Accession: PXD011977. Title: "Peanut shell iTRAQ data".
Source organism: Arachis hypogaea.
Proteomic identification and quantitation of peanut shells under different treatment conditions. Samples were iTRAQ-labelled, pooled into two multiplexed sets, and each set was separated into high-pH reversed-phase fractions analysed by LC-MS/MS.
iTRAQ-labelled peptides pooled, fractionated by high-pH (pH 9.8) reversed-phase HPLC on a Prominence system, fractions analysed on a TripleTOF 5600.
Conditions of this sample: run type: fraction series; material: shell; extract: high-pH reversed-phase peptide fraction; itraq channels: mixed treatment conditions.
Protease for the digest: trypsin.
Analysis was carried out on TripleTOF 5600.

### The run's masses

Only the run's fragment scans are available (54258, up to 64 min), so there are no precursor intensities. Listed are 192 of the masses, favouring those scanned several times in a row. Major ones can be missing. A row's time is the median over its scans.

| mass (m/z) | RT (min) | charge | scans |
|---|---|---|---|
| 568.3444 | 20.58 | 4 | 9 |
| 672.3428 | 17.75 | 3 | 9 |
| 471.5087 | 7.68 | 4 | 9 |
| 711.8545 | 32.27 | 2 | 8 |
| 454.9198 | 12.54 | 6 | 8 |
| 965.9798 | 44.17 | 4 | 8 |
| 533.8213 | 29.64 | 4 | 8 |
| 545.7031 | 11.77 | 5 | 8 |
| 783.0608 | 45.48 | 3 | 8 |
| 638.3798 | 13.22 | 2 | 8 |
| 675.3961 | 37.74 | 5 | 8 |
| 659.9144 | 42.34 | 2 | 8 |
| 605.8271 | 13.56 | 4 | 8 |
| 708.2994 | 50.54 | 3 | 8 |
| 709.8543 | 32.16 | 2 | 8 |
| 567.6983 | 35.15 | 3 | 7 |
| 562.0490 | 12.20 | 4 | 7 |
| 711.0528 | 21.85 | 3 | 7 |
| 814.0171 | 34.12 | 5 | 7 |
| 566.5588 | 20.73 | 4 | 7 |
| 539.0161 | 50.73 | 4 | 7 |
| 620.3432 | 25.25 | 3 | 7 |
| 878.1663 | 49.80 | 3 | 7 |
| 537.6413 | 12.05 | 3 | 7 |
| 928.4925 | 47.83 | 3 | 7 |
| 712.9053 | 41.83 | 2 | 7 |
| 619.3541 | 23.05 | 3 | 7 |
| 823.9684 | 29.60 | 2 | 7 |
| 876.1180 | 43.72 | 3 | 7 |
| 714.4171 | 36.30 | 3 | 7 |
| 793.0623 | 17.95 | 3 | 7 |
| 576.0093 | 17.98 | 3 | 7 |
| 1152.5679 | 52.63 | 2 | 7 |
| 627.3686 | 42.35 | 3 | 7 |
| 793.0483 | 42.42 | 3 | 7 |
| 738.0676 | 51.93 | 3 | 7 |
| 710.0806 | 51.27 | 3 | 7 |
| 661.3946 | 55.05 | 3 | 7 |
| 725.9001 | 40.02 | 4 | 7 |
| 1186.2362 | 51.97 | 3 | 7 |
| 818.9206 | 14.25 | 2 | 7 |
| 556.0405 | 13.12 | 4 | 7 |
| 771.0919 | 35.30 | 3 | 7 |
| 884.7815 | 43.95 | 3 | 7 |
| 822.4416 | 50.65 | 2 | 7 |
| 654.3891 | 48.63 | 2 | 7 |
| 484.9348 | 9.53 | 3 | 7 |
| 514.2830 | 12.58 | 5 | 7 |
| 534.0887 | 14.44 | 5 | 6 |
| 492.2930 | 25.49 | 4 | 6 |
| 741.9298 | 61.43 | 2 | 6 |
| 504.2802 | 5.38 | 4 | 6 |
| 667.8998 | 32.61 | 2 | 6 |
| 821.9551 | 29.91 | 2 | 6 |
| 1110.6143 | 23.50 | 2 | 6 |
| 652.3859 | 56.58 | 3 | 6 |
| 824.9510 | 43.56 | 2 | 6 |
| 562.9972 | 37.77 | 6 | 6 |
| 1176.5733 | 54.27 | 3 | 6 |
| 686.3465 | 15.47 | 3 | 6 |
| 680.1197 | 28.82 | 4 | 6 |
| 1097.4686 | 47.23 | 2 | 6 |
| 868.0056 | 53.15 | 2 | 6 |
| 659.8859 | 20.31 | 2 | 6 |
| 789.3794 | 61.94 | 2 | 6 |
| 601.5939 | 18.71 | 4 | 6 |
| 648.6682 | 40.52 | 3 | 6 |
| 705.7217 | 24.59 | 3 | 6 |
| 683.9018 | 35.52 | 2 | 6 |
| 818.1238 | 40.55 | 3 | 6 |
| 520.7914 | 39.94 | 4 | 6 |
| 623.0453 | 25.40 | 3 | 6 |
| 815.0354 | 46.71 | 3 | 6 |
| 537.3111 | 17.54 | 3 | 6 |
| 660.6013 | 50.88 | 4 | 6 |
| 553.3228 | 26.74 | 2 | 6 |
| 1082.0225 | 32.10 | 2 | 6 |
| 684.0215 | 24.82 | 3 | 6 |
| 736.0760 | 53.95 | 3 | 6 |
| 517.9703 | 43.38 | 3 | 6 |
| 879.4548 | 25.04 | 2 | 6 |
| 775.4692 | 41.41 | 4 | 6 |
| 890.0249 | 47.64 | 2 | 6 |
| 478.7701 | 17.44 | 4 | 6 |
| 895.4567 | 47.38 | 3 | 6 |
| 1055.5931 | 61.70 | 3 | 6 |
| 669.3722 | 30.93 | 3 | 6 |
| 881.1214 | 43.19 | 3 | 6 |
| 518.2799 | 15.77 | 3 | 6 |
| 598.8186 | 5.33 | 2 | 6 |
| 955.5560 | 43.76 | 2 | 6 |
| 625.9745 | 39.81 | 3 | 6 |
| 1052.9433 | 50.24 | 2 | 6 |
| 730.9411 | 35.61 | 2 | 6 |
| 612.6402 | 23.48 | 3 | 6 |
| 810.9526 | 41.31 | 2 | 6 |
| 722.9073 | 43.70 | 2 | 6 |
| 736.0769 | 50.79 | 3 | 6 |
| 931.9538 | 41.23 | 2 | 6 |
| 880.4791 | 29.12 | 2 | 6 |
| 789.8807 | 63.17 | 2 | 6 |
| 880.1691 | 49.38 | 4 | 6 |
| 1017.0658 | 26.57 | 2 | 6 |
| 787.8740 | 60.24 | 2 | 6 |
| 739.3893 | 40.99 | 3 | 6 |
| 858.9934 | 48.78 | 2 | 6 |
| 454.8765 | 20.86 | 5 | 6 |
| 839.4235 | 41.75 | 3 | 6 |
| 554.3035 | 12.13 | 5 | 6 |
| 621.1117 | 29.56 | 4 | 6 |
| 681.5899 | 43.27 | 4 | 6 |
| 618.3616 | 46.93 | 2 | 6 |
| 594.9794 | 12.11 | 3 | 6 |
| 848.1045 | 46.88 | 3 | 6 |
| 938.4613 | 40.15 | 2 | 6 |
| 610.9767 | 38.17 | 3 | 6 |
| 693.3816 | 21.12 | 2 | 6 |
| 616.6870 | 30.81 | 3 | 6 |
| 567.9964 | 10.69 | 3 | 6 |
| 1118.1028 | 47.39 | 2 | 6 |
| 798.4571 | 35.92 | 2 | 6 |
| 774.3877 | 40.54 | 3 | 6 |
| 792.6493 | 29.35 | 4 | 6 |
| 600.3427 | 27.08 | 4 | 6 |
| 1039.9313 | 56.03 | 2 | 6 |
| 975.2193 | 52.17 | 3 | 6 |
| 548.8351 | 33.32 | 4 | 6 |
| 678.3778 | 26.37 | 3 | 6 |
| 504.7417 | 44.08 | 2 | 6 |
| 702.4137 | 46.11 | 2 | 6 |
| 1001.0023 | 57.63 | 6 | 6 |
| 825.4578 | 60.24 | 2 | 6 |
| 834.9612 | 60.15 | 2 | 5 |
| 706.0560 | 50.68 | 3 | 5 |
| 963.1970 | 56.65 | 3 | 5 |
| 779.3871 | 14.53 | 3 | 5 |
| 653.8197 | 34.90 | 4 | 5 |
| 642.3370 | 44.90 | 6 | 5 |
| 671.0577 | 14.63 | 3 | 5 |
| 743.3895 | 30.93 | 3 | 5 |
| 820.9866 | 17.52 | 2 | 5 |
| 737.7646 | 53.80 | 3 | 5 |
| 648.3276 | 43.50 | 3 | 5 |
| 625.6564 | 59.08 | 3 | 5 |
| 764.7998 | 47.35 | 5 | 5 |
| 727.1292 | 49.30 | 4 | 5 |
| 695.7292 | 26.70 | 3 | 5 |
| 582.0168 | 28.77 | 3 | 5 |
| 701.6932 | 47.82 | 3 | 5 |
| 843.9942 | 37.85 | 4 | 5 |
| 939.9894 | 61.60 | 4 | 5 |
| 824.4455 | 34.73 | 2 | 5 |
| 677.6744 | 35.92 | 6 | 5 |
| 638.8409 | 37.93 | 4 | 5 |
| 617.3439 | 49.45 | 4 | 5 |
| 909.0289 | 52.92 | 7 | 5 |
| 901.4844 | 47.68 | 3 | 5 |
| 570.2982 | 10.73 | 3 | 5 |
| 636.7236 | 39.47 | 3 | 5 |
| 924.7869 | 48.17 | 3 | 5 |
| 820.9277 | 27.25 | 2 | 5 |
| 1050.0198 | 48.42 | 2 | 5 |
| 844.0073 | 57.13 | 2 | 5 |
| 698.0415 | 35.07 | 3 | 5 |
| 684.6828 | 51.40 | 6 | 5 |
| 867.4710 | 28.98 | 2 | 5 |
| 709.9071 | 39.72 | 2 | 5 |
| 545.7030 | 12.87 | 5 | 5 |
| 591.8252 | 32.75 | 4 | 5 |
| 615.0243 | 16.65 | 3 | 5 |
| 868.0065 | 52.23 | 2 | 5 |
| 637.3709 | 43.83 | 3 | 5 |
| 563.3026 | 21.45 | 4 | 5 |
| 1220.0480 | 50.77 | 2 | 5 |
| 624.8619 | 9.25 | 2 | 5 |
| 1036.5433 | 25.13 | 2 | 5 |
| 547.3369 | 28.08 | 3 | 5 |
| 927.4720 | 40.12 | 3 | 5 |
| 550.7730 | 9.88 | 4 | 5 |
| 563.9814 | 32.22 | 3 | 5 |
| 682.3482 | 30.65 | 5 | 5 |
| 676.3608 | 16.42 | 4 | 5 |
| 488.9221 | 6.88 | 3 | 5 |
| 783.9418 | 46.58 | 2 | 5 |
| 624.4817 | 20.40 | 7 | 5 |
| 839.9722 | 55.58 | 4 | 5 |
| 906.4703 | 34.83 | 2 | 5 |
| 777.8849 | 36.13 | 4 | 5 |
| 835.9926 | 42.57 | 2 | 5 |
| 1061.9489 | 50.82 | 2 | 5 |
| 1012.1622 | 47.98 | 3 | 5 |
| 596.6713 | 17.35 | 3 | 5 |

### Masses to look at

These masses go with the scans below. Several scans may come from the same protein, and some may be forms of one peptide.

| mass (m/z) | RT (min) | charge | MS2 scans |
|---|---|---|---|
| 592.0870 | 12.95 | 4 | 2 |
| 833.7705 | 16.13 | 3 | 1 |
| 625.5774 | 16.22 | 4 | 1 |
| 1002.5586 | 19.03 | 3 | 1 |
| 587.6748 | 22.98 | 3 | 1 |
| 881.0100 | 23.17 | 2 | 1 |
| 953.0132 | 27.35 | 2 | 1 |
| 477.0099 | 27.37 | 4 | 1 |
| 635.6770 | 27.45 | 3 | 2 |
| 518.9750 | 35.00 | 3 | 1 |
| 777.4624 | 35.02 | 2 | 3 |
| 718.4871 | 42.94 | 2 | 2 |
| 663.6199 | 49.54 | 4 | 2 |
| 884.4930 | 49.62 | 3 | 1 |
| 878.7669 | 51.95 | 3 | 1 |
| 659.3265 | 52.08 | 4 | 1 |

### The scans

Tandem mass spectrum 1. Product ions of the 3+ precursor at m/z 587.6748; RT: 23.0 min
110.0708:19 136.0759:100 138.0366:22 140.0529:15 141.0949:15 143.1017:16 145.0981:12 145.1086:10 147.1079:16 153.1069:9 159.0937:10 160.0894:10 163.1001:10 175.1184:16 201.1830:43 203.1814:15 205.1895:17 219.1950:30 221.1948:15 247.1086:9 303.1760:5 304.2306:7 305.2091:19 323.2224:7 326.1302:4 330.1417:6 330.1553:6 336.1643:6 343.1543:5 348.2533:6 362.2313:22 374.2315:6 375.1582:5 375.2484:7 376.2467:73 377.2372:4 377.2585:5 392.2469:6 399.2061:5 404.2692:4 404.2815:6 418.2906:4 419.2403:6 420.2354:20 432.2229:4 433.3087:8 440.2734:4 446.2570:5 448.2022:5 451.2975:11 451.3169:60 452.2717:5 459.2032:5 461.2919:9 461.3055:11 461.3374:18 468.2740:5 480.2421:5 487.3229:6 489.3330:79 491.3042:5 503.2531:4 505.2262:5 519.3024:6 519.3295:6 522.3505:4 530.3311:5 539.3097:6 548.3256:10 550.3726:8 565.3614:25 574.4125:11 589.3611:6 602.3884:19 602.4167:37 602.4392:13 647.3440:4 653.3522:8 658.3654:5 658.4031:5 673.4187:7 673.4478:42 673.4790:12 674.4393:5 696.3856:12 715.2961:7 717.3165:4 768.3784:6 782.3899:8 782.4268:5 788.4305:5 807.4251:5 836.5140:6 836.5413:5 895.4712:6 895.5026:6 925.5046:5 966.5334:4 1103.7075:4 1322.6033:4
Likeliest peptide: (itraq8)-ALIAYTQMNK(itraq8) (prob. 0.99)
Protein: Ubiquitin-fold modifier-conjugating enzyme 1 (Ahy_A07g033334, A0A445C905)
Explained peaks: 451.32 is y1, 565.36 is y2, 925.50 is y5, 376.25 is b1, 489.33 is b2, 602.42 is b3, 673.45 is b4, 836.51 is b5, 433.31 is y1-H2O, 548.33 is y2-NH3, 807.43 is y4-NH3, 348.25 is a1, 461.34 is a2, 136.08 is immonium Y, 305.21 is whole tag

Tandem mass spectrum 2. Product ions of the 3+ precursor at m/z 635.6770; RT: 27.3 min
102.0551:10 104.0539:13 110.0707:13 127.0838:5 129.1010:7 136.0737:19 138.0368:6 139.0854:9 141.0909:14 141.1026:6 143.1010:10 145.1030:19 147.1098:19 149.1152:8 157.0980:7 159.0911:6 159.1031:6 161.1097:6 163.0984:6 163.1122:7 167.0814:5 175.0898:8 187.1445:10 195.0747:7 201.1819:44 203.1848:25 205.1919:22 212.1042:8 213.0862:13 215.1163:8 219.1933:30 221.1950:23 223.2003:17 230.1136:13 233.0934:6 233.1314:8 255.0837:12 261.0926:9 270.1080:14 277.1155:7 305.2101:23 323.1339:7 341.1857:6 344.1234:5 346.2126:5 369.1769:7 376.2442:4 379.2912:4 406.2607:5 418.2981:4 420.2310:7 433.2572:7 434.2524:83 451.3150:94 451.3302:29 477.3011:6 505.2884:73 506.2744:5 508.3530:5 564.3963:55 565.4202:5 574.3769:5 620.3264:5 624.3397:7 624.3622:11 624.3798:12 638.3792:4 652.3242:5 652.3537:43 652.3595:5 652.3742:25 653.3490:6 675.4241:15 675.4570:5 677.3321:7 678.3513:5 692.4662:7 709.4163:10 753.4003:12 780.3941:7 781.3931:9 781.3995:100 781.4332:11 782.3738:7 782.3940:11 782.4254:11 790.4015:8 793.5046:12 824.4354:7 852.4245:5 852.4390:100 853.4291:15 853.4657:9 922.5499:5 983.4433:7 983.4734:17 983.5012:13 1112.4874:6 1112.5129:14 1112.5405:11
Likeliest peptide: (itraq8)-EAFEAMETQLK(itraq8) (prob. 0.99)
Protein: a variant or close relative of ATP synthase 24 kDa subunit, mitochondrial (Ahy_A03g011981, A0A445DS79)
Explained peaks: 451.32 is y1, 564.40 is y2, 692.47 is y3, 793.50 is y4, 922.55 is y5, 434.25 is b1, 505.29 is b2, 652.36 is b3, 781.40 is b4, 852.44 is b5, 983.47 is b6, 1112.51 is b7, 675.42 is y3-NH3, 406.26 is a1, 477.30 is a2, 624.36 is a3, 753.40 is a4, 824.44 is a5, 230.11 is int(TQ), 277.12 is int(FE), 102.06 is immonium E, 104.05 is immonium M, 305.21 is whole tag

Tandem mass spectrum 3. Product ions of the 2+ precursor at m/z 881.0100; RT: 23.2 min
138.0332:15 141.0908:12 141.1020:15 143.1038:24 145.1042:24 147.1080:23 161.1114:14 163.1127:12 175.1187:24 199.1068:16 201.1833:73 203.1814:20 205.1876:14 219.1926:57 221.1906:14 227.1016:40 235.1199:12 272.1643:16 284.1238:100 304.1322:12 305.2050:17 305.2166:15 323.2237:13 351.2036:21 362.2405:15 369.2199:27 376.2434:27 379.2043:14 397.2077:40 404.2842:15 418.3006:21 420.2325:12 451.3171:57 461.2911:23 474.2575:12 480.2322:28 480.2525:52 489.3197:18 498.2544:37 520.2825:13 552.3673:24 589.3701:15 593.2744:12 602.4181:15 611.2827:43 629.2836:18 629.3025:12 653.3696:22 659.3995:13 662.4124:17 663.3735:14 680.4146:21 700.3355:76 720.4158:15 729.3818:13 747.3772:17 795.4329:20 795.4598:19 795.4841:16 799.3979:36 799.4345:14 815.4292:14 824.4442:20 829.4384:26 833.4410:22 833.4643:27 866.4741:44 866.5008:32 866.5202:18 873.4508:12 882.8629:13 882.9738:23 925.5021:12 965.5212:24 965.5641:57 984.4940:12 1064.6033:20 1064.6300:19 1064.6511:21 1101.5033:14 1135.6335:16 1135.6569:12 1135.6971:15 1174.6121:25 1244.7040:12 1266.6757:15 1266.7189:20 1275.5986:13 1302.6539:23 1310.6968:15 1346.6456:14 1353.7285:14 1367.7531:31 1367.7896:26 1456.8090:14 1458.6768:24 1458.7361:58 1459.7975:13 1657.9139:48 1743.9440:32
The same neutral mass as scan 1, at another charge and at about the same time. The peaks in common include that scan's b1, b3, y1 and y5.
Likeliest peptide: (itraq8)-ALIAYTQMNK(itraq8) (prob. 0.90)
Protein: Ubiquitin-fold modifier-conjugating enzyme 1 (Ahy_A07g033334, A0A445C905)
Explained peaks: 451.32 is y1, 824.44 is y4, 925.50 is y5, 376.24 is b1, 602.42 is b3, 1310.70 is b9, 1367.75 is y9-H2O

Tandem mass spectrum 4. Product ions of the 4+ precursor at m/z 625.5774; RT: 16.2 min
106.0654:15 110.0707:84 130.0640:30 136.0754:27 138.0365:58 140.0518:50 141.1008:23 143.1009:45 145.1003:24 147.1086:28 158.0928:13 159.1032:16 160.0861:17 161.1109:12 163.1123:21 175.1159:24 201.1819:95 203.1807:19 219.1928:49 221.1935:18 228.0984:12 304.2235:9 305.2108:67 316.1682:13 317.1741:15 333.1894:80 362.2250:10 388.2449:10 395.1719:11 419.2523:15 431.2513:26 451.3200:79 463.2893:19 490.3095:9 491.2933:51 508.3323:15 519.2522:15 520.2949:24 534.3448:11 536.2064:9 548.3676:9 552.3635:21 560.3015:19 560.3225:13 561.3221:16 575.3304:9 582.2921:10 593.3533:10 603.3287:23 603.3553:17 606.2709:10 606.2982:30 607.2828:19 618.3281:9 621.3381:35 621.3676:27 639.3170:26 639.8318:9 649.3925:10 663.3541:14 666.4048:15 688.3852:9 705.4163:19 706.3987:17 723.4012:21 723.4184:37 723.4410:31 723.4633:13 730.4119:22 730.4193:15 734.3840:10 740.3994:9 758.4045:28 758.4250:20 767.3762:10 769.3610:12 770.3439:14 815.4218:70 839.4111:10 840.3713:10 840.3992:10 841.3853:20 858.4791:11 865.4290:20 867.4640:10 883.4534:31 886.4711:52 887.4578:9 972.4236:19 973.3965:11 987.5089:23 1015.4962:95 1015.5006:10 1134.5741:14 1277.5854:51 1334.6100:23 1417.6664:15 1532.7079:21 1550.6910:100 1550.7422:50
Likeliest peptide: (itraq8)-TGGTHGAEFDGTDLIGNTK(itraq8) (prob. 0.99)
Protein: SEC1 family transport protein SLY1 (Ahy_B03g062164, A0A444ZT86)
Explained peaks: 451.32 is y1, 552.36 is y2, 666.40 is y3, 723.44 is y4, 362.23 is y4++, 463.29 is b2, 520.29 is b3, 621.34 is b4, 758.40 is b5, 815.42 is b6, 886.47 is b7, 1015.50 is b8, 1277.59 is b10, 639.32 is b10++, 1334.61 is b11, 1550.69 is b13, 534.34 is y2-H2O, 649.39 is y3-NH3, 705.42 is y4-H2O, 706.40 is y4-NH3, 734.38 is y11-NH3++, 603.33 is b4-H2O, 740.40 is b5-H2O, 1417.67 is b12-H2O, 1532.71 is b13-H2O, 593.35 is a4, 730.41 is a5, 987.51 is a8, 110.07 is immonium H, 305.21 is whole tag

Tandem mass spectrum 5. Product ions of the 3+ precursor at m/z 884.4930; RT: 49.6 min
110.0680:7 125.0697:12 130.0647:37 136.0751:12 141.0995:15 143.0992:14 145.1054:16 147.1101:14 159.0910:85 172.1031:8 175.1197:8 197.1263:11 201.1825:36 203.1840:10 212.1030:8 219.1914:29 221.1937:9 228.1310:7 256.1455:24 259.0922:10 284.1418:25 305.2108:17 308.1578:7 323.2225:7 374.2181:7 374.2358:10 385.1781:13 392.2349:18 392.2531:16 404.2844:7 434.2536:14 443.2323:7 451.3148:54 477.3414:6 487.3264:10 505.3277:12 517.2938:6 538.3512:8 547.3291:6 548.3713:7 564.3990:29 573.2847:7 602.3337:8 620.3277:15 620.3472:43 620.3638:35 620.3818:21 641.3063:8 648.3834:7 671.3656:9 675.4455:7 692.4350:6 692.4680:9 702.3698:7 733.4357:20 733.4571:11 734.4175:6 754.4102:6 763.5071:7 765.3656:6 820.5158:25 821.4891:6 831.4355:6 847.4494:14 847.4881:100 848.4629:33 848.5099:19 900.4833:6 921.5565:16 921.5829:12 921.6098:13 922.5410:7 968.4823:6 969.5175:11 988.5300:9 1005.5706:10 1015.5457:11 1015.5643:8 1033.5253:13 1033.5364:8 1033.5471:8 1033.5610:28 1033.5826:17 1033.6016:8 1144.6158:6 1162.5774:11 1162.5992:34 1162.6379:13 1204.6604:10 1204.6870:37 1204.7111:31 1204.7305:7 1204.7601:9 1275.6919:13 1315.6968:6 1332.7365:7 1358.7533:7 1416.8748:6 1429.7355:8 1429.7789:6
Likeliest peptide: (itraq8)-SLDLNWELTAPWTGAQIK(itraq8) (prob. 0.99)
Protein: soluble epoxide hydrolase (Ahy_B01g055625, A0A445AWT6)
Explained peaks: 451.31 is y1, 564.40 is y2, 692.47 is y3, 763.51 is y4, 820.52 is y5, 921.56 is y6, 1204.71 is y8, 505.33 is b2, 620.36 is b3, 733.44 is b4, 847.49 is b5, 1033.56 is b6, 1162.60 is b7, 1275.69 is b8, 675.45 is y3-NH3, 1358.75 is y10-H2O, 487.33 is b2-H2O, 602.33 is b3-H2O, 1015.55 is b6-H2O, 1144.62 is b7-H2O, 1429.78 is b10-H2O, 477.34 is a2, 1005.57 is a6, 641.31 is int(PWTGAQ), 159.09 is immonium W, 305.21 is whole tag

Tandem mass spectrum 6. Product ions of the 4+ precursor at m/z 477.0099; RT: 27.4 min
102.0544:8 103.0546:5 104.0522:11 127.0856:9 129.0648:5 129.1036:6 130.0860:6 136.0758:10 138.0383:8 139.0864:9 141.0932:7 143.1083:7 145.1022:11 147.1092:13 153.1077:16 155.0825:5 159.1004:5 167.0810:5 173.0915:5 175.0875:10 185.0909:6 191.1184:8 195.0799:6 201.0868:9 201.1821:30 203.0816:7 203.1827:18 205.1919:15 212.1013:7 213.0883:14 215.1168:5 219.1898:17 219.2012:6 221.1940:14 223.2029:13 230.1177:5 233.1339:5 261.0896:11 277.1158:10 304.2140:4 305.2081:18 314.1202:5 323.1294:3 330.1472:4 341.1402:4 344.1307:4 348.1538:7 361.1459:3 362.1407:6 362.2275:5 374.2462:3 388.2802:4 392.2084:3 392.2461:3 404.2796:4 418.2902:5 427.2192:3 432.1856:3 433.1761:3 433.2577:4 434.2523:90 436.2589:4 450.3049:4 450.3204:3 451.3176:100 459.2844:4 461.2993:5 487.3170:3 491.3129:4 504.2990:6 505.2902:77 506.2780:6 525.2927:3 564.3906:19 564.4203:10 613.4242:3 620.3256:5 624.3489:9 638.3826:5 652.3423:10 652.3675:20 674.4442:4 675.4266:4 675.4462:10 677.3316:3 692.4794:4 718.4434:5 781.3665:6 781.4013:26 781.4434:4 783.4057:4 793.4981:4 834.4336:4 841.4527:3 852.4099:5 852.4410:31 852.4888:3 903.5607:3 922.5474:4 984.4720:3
Same neutral mass as scan 2, at another charge and at about the same time. Recurring here: scan 2's b1, b2, b3, b4, b5, y1, y4 and y5.
Likeliest peptide: (itraq8)-EAFEAMETQLK(itraq8) (prob. 0.99)
Protein: a variant or close relative of ATP synthase 24 kDa subunit, mitochondrial (Ahy_A03g011981, A0A445DS79)
Explained peaks: 451.32 is y1, 793.50 is y4, 922.55 is y5, 434.25 is b1, 505.29 is b2, 652.37 is b3, 781.40 is b4, 852.44 is b5, 674.44 is y3-H2O, 675.43 is y3-NH3, 834.43 is b5-H2O, 348.15 is int(AFE), 433.18 is int(AMET), 102.05 is immonium E, 104.05 is immonium M

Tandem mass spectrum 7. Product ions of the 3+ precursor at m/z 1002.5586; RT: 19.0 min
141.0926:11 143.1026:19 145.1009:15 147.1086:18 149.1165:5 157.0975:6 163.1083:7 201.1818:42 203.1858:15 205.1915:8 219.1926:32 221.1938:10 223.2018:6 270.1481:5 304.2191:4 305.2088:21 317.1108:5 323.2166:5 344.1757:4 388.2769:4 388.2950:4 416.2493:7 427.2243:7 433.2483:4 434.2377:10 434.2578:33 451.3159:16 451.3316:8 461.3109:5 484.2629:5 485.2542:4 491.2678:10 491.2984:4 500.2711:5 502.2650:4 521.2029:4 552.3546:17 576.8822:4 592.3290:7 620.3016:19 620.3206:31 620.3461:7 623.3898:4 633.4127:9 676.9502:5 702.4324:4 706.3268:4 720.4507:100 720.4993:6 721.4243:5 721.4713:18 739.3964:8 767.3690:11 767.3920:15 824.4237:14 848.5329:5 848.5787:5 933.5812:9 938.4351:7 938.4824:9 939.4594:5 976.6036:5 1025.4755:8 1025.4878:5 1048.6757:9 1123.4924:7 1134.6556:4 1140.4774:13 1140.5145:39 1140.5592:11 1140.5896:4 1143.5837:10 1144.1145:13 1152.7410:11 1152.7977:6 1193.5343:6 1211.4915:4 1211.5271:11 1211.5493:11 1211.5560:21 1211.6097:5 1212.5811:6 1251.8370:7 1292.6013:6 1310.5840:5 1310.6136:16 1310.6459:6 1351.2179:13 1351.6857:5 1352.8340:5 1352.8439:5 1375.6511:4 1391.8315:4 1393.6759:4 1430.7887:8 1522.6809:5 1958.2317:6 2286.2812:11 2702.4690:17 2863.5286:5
Likeliest peptide: (itraq8)-EGEFGNSDAVTEITVK(itraq8)PATK(itraq8) (prob. 0.99)
Protein: Patellin-3 (Ahy_A03g012295, A0A445DT01)
Explained peaks: 451.32 is y1, 720.45 is y4, 1152.74 is y5, 576.88 is y5++, 1251.84 is y6, 676.95 is y7++, 848.53 is y10++, 933.58 is y12++, 434.26 is b1, 491.27 is b2, 620.32 is b3, 767.39 is b4, 824.42 is b5, 938.44 is b6, 1025.49 is b7, 1140.51 is b8, 1211.55 is b9, 1310.61 is b10, 702.43 is y4-H2O, 1123.49 is b8-NH3, 1193.53 is b9-H2O, 1292.60 is b10-H2O, 1393.68 is b11-H2O, 1522.68 is b12-H2O, 592.33 is a3, 739.40 is a4, 317.11 is int(NSD)

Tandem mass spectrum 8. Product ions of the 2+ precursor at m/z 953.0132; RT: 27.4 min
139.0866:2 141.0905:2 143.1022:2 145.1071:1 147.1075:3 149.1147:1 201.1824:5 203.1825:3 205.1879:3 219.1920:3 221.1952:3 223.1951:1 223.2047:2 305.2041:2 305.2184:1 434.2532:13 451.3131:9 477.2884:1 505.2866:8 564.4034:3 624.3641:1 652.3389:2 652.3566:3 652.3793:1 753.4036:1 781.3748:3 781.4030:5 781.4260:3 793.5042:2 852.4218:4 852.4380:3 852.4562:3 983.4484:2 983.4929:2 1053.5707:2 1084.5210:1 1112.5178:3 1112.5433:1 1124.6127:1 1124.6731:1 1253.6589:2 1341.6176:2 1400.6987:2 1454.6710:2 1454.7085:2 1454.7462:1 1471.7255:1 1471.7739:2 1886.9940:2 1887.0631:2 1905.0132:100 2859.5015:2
The same neutral mass as scan 6, at another charge and at about the same time. The peaks in common include that scan's b1, b2, b3, b4, b5, y1 and y4.
Likeliest peptide: (itraq8)-EAFEAMETQLK(itraq8) (prob. 0.99)
Protein: a variant or close relative of ATP synthase 24 kDa subunit, mitochondrial (Ahy_A03g011981, A0A445DS79)
Explained peaks: 451.31 is y1, 564.40 is y2, 793.50 is y4, 1053.57 is y6, 1124.61 is y7, 1253.66 is y8, 1471.77 is y10, 434.25 is b1, 505.29 is b2, 652.36 is b3, 781.40 is b4, 852.44 is b5, 983.49 is b6, 1112.52 is b7, 1341.62 is b9, 1454.71 is b10, 1454.75 is y10-NH3, 477.29 is a2, 624.36 is a3, 753.40 is a4, 1084.52 is a7, 1905.01 is precursor

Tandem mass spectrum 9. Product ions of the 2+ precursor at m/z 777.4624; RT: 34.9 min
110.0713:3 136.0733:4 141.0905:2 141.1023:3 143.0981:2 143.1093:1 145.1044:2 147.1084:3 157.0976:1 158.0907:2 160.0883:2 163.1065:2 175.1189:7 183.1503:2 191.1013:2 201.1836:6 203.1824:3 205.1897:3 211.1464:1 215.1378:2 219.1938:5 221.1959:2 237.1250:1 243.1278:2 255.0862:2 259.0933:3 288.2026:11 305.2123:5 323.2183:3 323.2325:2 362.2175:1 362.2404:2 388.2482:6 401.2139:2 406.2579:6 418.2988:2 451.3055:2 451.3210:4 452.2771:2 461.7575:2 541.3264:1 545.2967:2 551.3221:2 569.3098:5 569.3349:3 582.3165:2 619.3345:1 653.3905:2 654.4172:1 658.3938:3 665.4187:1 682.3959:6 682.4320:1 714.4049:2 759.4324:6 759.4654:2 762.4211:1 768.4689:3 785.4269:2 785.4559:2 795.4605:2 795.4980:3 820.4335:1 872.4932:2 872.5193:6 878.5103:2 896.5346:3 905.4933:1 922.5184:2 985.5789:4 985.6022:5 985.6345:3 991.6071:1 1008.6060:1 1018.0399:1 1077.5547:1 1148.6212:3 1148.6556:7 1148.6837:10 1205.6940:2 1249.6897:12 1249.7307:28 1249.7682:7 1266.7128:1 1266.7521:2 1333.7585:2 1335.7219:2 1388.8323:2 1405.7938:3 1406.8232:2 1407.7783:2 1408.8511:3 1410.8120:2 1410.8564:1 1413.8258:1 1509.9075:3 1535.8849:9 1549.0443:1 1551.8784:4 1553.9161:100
Likeliest peptide: (itraq8)-TYLLTLQEIR (prob. 0.99)
Protein: ATP synthase 24 kDa subunit, mitochondrial (Ahy_A03g011981, A0A445DS79)
Explained peaks: 175.12 is y1, 288.20 is y2, 545.30 is y4, 658.39 is y5, 759.43 is y6, 872.52 is y7, 985.60 is y8, 1148.66 is y9, 406.26 is b1, 569.33 is b2, 682.40 is b3, 795.50 is b4, 896.53 is b5, 1266.71 is b8, 158.09 is y1-NH3, 551.32 is b2-H2O, 991.61 is b6-H2O, 1249.69 is b8-NH3, 541.33 is a2, 654.42 is a3, 768.47 is precursor-H2O++, 1553.92 is precursor, 136.07 is immonium Y, 305.21 is whole tag

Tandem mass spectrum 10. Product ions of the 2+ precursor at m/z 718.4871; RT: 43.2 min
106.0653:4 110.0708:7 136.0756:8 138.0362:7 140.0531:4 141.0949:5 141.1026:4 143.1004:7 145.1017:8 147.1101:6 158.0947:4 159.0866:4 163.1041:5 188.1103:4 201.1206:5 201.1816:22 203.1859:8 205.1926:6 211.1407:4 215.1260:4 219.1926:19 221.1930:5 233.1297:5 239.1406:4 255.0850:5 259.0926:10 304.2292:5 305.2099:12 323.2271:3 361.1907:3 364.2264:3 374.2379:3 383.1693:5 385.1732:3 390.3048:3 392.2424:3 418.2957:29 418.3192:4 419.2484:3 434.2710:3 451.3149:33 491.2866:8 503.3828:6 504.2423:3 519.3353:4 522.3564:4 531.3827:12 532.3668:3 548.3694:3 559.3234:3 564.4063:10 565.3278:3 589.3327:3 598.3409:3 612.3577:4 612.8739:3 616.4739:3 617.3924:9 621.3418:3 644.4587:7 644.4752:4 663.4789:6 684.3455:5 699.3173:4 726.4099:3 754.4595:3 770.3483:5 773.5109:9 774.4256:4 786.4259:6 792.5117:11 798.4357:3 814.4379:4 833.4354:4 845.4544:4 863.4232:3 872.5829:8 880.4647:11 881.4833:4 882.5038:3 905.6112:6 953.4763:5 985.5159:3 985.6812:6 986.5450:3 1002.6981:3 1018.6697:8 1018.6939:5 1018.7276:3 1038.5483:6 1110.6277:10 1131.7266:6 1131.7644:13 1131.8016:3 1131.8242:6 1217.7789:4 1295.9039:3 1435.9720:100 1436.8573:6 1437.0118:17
Likeliest peptide: (itraq8)-LLLEVLK(itraq8) (prob. 0.75); alternatively something else (prob. 0.25)
Protein: RAN GTPase-activating protein (Ahy_B09g100093, A0A444XVP1), if the peptide is right
Explained peaks: 451.31 is y1, 564.41 is y2, 663.48 is y3, 792.51 is y4, 905.61 is y5, 1018.67 is y6, 418.30 is b1, 531.38 is b2, 644.46 is b3, 773.51 is b4, 872.58 is b5, 390.30 is a1, 503.38 is a2, 616.47 is a3, 1435.97 is precursor

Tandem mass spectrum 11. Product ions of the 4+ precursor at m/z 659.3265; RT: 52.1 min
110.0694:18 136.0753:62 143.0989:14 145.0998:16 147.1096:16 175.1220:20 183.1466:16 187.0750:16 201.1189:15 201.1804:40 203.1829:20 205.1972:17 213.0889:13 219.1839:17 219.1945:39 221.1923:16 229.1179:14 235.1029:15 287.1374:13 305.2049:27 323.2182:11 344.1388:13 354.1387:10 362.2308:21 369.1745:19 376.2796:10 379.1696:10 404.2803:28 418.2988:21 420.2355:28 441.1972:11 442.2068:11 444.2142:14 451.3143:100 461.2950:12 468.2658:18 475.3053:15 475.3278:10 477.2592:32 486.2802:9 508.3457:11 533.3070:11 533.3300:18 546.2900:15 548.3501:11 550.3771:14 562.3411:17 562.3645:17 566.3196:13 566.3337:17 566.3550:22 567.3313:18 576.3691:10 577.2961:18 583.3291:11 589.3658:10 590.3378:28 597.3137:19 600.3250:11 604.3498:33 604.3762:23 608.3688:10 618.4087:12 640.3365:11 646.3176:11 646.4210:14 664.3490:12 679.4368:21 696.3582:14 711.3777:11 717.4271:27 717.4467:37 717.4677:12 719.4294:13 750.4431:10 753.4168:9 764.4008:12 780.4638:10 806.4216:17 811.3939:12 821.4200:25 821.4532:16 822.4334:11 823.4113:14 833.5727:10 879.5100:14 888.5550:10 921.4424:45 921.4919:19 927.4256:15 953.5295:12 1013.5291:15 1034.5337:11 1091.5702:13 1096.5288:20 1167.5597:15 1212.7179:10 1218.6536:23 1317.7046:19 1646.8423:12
Likeliest peptide: (itraq8)-DGLTDDLGAEAMMMEALDK(itraq8) (prob. 0.99)
Protein: ATP synthase 24 kDa subunit, mitochondrial (Ahy_A03g011981, A0A445DS79)
Explained peaks: 451.31 is y1, 566.36 is y2, 679.44 is y3, 879.51 is y5, 420.24 is b1, 477.26 is b2, 590.34 is b3, 806.42 is b5, 921.44 is b6, 1034.53 is b7, 1091.57 is b8, 562.34 is a3

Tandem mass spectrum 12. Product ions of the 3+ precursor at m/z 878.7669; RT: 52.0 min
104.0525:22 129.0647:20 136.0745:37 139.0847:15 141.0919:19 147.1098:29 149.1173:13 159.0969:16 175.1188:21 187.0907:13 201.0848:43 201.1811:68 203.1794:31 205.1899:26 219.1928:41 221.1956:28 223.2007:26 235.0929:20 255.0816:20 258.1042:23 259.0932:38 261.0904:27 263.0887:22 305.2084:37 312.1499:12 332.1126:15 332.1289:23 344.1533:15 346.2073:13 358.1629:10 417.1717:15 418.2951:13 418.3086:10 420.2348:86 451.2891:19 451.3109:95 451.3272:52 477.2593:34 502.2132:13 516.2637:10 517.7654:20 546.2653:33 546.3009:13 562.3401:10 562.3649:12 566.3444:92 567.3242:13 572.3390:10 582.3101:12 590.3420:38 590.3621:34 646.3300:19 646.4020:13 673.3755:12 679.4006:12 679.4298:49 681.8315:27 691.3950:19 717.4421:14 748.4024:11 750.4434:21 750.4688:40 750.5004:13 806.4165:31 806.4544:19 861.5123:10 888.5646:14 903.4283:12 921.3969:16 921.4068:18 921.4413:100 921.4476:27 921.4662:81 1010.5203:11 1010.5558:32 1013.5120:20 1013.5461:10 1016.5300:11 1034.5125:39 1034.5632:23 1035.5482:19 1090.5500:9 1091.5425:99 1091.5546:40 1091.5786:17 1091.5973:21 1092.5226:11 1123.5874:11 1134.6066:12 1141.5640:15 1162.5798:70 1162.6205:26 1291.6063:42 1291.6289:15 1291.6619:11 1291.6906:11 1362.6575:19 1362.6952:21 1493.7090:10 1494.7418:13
Same neutral mass as scan 11, at another charge and at about the same time. Shared peaks include scan 11's b3, b5, b6, b7, b8, y1, y2 and y3.
Likeliest peptide: (itraq8)-DGLTDDLGAEAMMMEALDK(itraq8) (prob. 0.99)
Protein: ATP synthase 24 kDa subunit, mitochondrial (Ahy_A03g011981, A0A445DS79)
Explained peaks: 451.31 is y1, 566.34 is y2, 679.43 is y3, 750.47 is y4, 1010.56 is y6, 420.23 is b1, 477.26 is b2, 590.34 is b3, 691.40 is b4, 806.42 is b5, 921.45 is b6, 1034.51 is b7, 1091.55 is b8, 1162.58 is b9, 1291.63 is b10, 1362.66 is b11, 1493.71 is b12, 861.51 is y5-H2O, 1123.59 is y7-H2O, 572.34 is b3-H2O, 673.38 is b4-H2O, 903.43 is b6-H2O, 1016.53 is b7-H2O, 562.34 is a3, 332.13 is int(EAM), 104.05 is immonium M

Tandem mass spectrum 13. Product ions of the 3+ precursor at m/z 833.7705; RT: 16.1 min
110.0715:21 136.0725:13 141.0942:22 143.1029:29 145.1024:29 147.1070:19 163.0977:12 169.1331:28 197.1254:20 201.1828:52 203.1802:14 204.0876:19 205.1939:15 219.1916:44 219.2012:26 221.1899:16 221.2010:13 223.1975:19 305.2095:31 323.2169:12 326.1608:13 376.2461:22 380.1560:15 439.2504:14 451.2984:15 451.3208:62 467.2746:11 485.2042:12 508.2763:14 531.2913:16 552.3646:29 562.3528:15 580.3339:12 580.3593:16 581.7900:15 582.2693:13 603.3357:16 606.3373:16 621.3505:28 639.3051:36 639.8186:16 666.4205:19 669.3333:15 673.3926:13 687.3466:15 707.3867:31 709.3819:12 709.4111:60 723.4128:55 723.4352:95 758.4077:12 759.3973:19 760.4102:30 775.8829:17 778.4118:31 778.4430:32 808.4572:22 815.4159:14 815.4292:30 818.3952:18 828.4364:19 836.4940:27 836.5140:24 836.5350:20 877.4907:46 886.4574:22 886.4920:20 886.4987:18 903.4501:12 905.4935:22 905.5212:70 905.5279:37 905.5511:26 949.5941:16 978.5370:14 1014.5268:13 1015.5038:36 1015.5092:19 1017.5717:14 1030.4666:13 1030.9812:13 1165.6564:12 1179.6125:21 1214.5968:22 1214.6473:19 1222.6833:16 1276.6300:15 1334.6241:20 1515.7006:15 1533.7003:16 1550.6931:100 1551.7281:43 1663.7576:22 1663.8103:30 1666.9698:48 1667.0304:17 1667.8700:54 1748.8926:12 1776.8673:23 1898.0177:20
The same neutral mass as scan 4, at another charge and at about the same time. Recurring here: that scan's b7, b8, b10++, b11, b13, y1, y2 and y4.
Likeliest peptide: (itraq8)-TGGTHGAEFDGTDLIGNTK(itraq8) (prob. 0.99)
Protein: SEC1 family transport protein SLY1 (Ahy_B03g062164, A0A444ZT86)
Explained peaks: 451.32 is y1, 552.36 is y2, 723.44 is y4, 836.51 is y5, 949.59 is y6, 1165.66 is y8, 1222.68 is y9, 621.35 is b4, 758.41 is b5, 815.43 is b6, 886.46 is b7, 1015.51 is b8, 581.79 is b9++, 639.31 is b10++, 1334.62 is b11, 1550.69 is b13, 1776.87 is b15, 603.34 is b4-H2O, 110.07 is immonium H, 305.21 is whole tag

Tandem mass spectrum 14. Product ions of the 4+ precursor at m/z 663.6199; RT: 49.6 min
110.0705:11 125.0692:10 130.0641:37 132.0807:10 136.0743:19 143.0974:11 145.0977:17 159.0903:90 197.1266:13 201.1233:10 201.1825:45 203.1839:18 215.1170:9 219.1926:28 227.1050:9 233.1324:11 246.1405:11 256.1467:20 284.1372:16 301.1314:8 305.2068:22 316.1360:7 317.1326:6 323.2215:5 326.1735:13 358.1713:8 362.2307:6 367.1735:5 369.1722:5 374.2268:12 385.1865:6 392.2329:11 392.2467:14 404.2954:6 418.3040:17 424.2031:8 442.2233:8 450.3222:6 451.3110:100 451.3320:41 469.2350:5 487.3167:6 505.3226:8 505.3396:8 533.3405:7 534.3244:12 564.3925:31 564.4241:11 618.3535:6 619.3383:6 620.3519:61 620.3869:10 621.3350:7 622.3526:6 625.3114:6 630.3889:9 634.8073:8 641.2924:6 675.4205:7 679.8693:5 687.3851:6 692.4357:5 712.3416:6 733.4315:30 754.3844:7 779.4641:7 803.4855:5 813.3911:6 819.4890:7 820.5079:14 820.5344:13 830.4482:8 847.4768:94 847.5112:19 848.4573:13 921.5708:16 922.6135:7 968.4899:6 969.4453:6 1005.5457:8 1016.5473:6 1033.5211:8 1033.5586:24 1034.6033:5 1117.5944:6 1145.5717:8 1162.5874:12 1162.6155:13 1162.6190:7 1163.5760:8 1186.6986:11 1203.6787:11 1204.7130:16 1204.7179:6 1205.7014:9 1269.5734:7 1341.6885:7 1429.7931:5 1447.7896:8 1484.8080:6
Same neutral mass as scan 5, in a different charge state and at about the same time. Shared peaks include scan 5's b5, b6, b7, y1, y2, y5, y6 and y8.
Likeliest peptide: (itraq8)-SLDLNWELTAPWTGAQIK(itraq8) (prob. 0.99)
Protein: soluble epoxide hydrolase (Ahy_B01g055625, A0A445AWT6)
Explained peaks: 451.31 is y1, 564.39 is y2, 820.51 is y5, 921.57 is y6, 1204.71 is y8, 1016.55 is y15++, 392.25 is b1, 505.32 is b2, 620.35 is b3, 733.43 is b4, 847.48 is b5, 1033.56 is b6, 1162.62 is b7, 1447.79 is b10, 675.42 is y3-NH3, 803.49 is y5-NH3, 1186.70 is y8-H2O, 487.32 is b2-H2O, 830.45 is b5-NH3, 1145.57 is b7-NH3, 284.14 is int(PW), 358.17 is int(TGAQ), 367.17 is int(PWT-H2O), 385.19 is int(PWT), 159.09 is immonium W

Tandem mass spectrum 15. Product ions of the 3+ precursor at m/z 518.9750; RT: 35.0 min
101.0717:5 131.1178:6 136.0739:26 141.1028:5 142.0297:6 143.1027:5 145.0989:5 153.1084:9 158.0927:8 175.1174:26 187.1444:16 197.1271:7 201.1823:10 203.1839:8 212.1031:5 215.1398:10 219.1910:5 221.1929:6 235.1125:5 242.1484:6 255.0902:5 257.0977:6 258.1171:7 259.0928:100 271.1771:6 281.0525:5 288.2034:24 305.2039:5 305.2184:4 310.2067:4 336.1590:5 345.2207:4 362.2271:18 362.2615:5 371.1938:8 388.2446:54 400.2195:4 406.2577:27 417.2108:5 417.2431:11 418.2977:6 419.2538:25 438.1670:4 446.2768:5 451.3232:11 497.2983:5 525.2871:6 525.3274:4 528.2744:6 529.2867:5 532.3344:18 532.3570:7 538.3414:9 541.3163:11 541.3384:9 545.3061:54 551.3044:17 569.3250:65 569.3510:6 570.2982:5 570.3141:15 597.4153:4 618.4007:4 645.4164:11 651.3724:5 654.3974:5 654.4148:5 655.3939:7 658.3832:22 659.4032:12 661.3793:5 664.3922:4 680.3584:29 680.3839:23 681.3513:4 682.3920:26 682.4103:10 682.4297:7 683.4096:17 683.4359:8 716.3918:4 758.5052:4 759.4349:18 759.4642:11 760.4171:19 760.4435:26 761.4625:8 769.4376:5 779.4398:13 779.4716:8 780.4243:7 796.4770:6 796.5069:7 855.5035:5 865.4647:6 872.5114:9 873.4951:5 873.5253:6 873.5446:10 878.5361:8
Likeliest peptide: (itraq8)-TYLLTLQEIR with an M+1 precursor (prob. 0.99)
Protein: ATP synthase 24 kDa subunit, mitochondrial (Ahy_A03g011981, A0A445DS79)
Explained peaks: 175.12 is y1, 288.20 is y2, 417.24 is y3, 545.31 is y4, 658.38 is y5, 759.43 is y6, 872.51 is y7, 406.26 is b1, 569.33 is b2, 682.41 is b3, 158.09 is y1-NH3, 271.18 is y2-NH3, 400.22 is y3-NH3, 528.27 is y4-NH3, 855.50 is y7-NH3, 551.30 is b2-H2O, 664.39 is b3-H2O, 878.54 is b5-H2O, 541.34 is a2, 654.41 is a3, 371.19 is int(LQE), 101.07 is immonium Q, 136.07 is immonium Y, 683.41 is b3 iso1, 760.44 is y6 iso1

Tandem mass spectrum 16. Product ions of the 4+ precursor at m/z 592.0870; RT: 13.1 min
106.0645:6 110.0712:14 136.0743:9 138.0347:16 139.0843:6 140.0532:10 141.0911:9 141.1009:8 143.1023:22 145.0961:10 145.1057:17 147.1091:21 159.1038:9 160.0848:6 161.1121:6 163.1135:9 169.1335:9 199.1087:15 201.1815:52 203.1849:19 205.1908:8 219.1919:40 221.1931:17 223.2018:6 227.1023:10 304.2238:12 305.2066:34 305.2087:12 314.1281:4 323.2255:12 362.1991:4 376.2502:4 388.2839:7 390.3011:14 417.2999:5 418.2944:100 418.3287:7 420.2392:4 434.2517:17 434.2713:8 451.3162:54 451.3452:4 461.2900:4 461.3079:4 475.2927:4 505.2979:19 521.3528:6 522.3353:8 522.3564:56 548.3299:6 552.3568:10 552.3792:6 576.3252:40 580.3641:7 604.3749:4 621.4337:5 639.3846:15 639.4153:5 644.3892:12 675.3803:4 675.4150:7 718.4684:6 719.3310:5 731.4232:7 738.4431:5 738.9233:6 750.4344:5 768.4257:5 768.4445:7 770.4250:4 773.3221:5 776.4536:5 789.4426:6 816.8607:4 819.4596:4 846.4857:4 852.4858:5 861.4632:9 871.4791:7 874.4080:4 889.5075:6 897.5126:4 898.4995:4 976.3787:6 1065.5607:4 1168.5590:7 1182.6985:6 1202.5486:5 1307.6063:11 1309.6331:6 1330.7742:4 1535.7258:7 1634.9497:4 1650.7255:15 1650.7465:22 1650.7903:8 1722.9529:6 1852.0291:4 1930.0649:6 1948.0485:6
Likeliest peptide: (itraq8)-LPESGTFK(itraq8)EESTK(itraq8) (prob. 0.99)
Protein: Patellin-3 (Ahy_A03g012295, A0A445DT01)
Explained peaks: 451.32 is y1, 552.36 is y2, 768.44 is y4, 738.92 is y7++, 789.44 is y8++, 1634.95 is y9, 861.46 is y10++, 1948.05 is y12, 418.29 is b1, 644.39 is b3, 731.42 is b4, 889.51 is b6, 750.43 is y4-H2O, 852.49 is y10-H2O++, 1930.06 is y12-H2O, 770.43 is b5-H2O, 871.48 is b6-H2O, 898.50 is b11-H2O++, 390.30 is a1, 738.44 is int(GTFK(itraq8)), 305.21 is whole tag

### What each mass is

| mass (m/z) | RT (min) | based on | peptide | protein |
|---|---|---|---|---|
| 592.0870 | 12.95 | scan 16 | (itraq8)-LPESGTFK(itraq8)EESTK(itraq8) | Patellin-3 (A0A445DT01) |
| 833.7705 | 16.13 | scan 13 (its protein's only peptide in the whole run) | (itraq8)-TGGTHGAEFDGTDLIGNTK(itraq8) | SEC1 family transport protein SLY1 (A0A444ZT86) (rests on one peptide) |
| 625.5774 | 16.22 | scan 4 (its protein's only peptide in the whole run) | (itraq8)-TGGTHGAEFDGTDLIGNTK(itraq8) | SEC1 family transport protein SLY1 (A0A444ZT86) (rests on one peptide) |
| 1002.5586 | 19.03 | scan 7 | (itraq8)-EGEFGNSDAVTEITVK(itraq8)PATK(itraq8) | Patellin-3 (A0A445DT01) |
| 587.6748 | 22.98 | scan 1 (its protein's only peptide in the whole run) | (itraq8)-ALIAYTQMNK(itraq8) | Ubiquitin-fold modifier-conjugating enzyme 1 (A0A445C905) (rests on one peptide) |
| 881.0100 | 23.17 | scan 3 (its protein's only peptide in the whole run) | (itraq8)-ALIAYTQMNK(itraq8) | Ubiquitin-fold modifier-conjugating enzyme 1 (A0A445C905) (rests on one peptide) |
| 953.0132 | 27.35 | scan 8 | (itraq8)-EAFEAMETQLK(itraq8) | a variant or close relative of ATP synthase 24 kDa subunit, mitochondrial (A0A445DS79) |
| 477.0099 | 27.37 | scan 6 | (itraq8)-EAFEAMETQLK(itraq8) | a variant or close relative of ATP synthase 24 kDa subunit, mitochondrial (A0A445DS79) |
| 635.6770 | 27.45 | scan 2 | (itraq8)-EAFEAMETQLK(itraq8) | a variant or close relative of ATP synthase 24 kDa subunit, mitochondrial (A0A445DS79) |
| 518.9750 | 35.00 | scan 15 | (itraq8)-TYLLTLQEIR with an M+1 precursor | ATP synthase 24 kDa subunit, mitochondrial (A0A445DS79) |
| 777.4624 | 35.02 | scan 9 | (itraq8)-TYLLTLQEIR | ATP synthase 24 kDa subunit, mitochondrial (A0A445DS79) |
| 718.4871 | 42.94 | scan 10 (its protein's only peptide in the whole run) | (itraq8)-LLLEVLK(itraq8) (uncertain) | RAN GTPase-activating protein (A0A444XVP1), if the peptide is right (rests on one peptide) |
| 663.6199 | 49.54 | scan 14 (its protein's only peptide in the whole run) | (itraq8)-SLDLNWELTAPWTGAQIK(itraq8) | soluble epoxide hydrolase (A0A445AWT6) (rests on one peptide) |
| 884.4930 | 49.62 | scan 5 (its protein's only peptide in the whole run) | (itraq8)-SLDLNWELTAPWTGAQIK(itraq8) | soluble epoxide hydrolase (A0A445AWT6) (rests on one peptide) |
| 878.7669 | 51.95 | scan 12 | (itraq8)-DGLTDDLGAEAMMMEALDK(itraq8) | ATP synthase 24 kDa subunit, mitochondrial (A0A445DS79) |
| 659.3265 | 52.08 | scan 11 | (itraq8)-DGLTDDLGAEAMMMEALDK(itraq8) | ATP synthase 24 kDa subunit, mitochondrial (A0A445DS79) |

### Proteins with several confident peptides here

- Scans 2, 6, 8, 9, 11, 12 and 15: 3 peptides of ATP synthase 24 kDa subunit, mitochondrial (Ahy_A03g011981, A0A445DS79) or of its close relatives.
- Scans 7 and 16: 2 peptides of Patellin-3 (Ahy_A03g012295, A0A445DT01). These scans cover residues 40-52 and 419-438 of its 532 residues.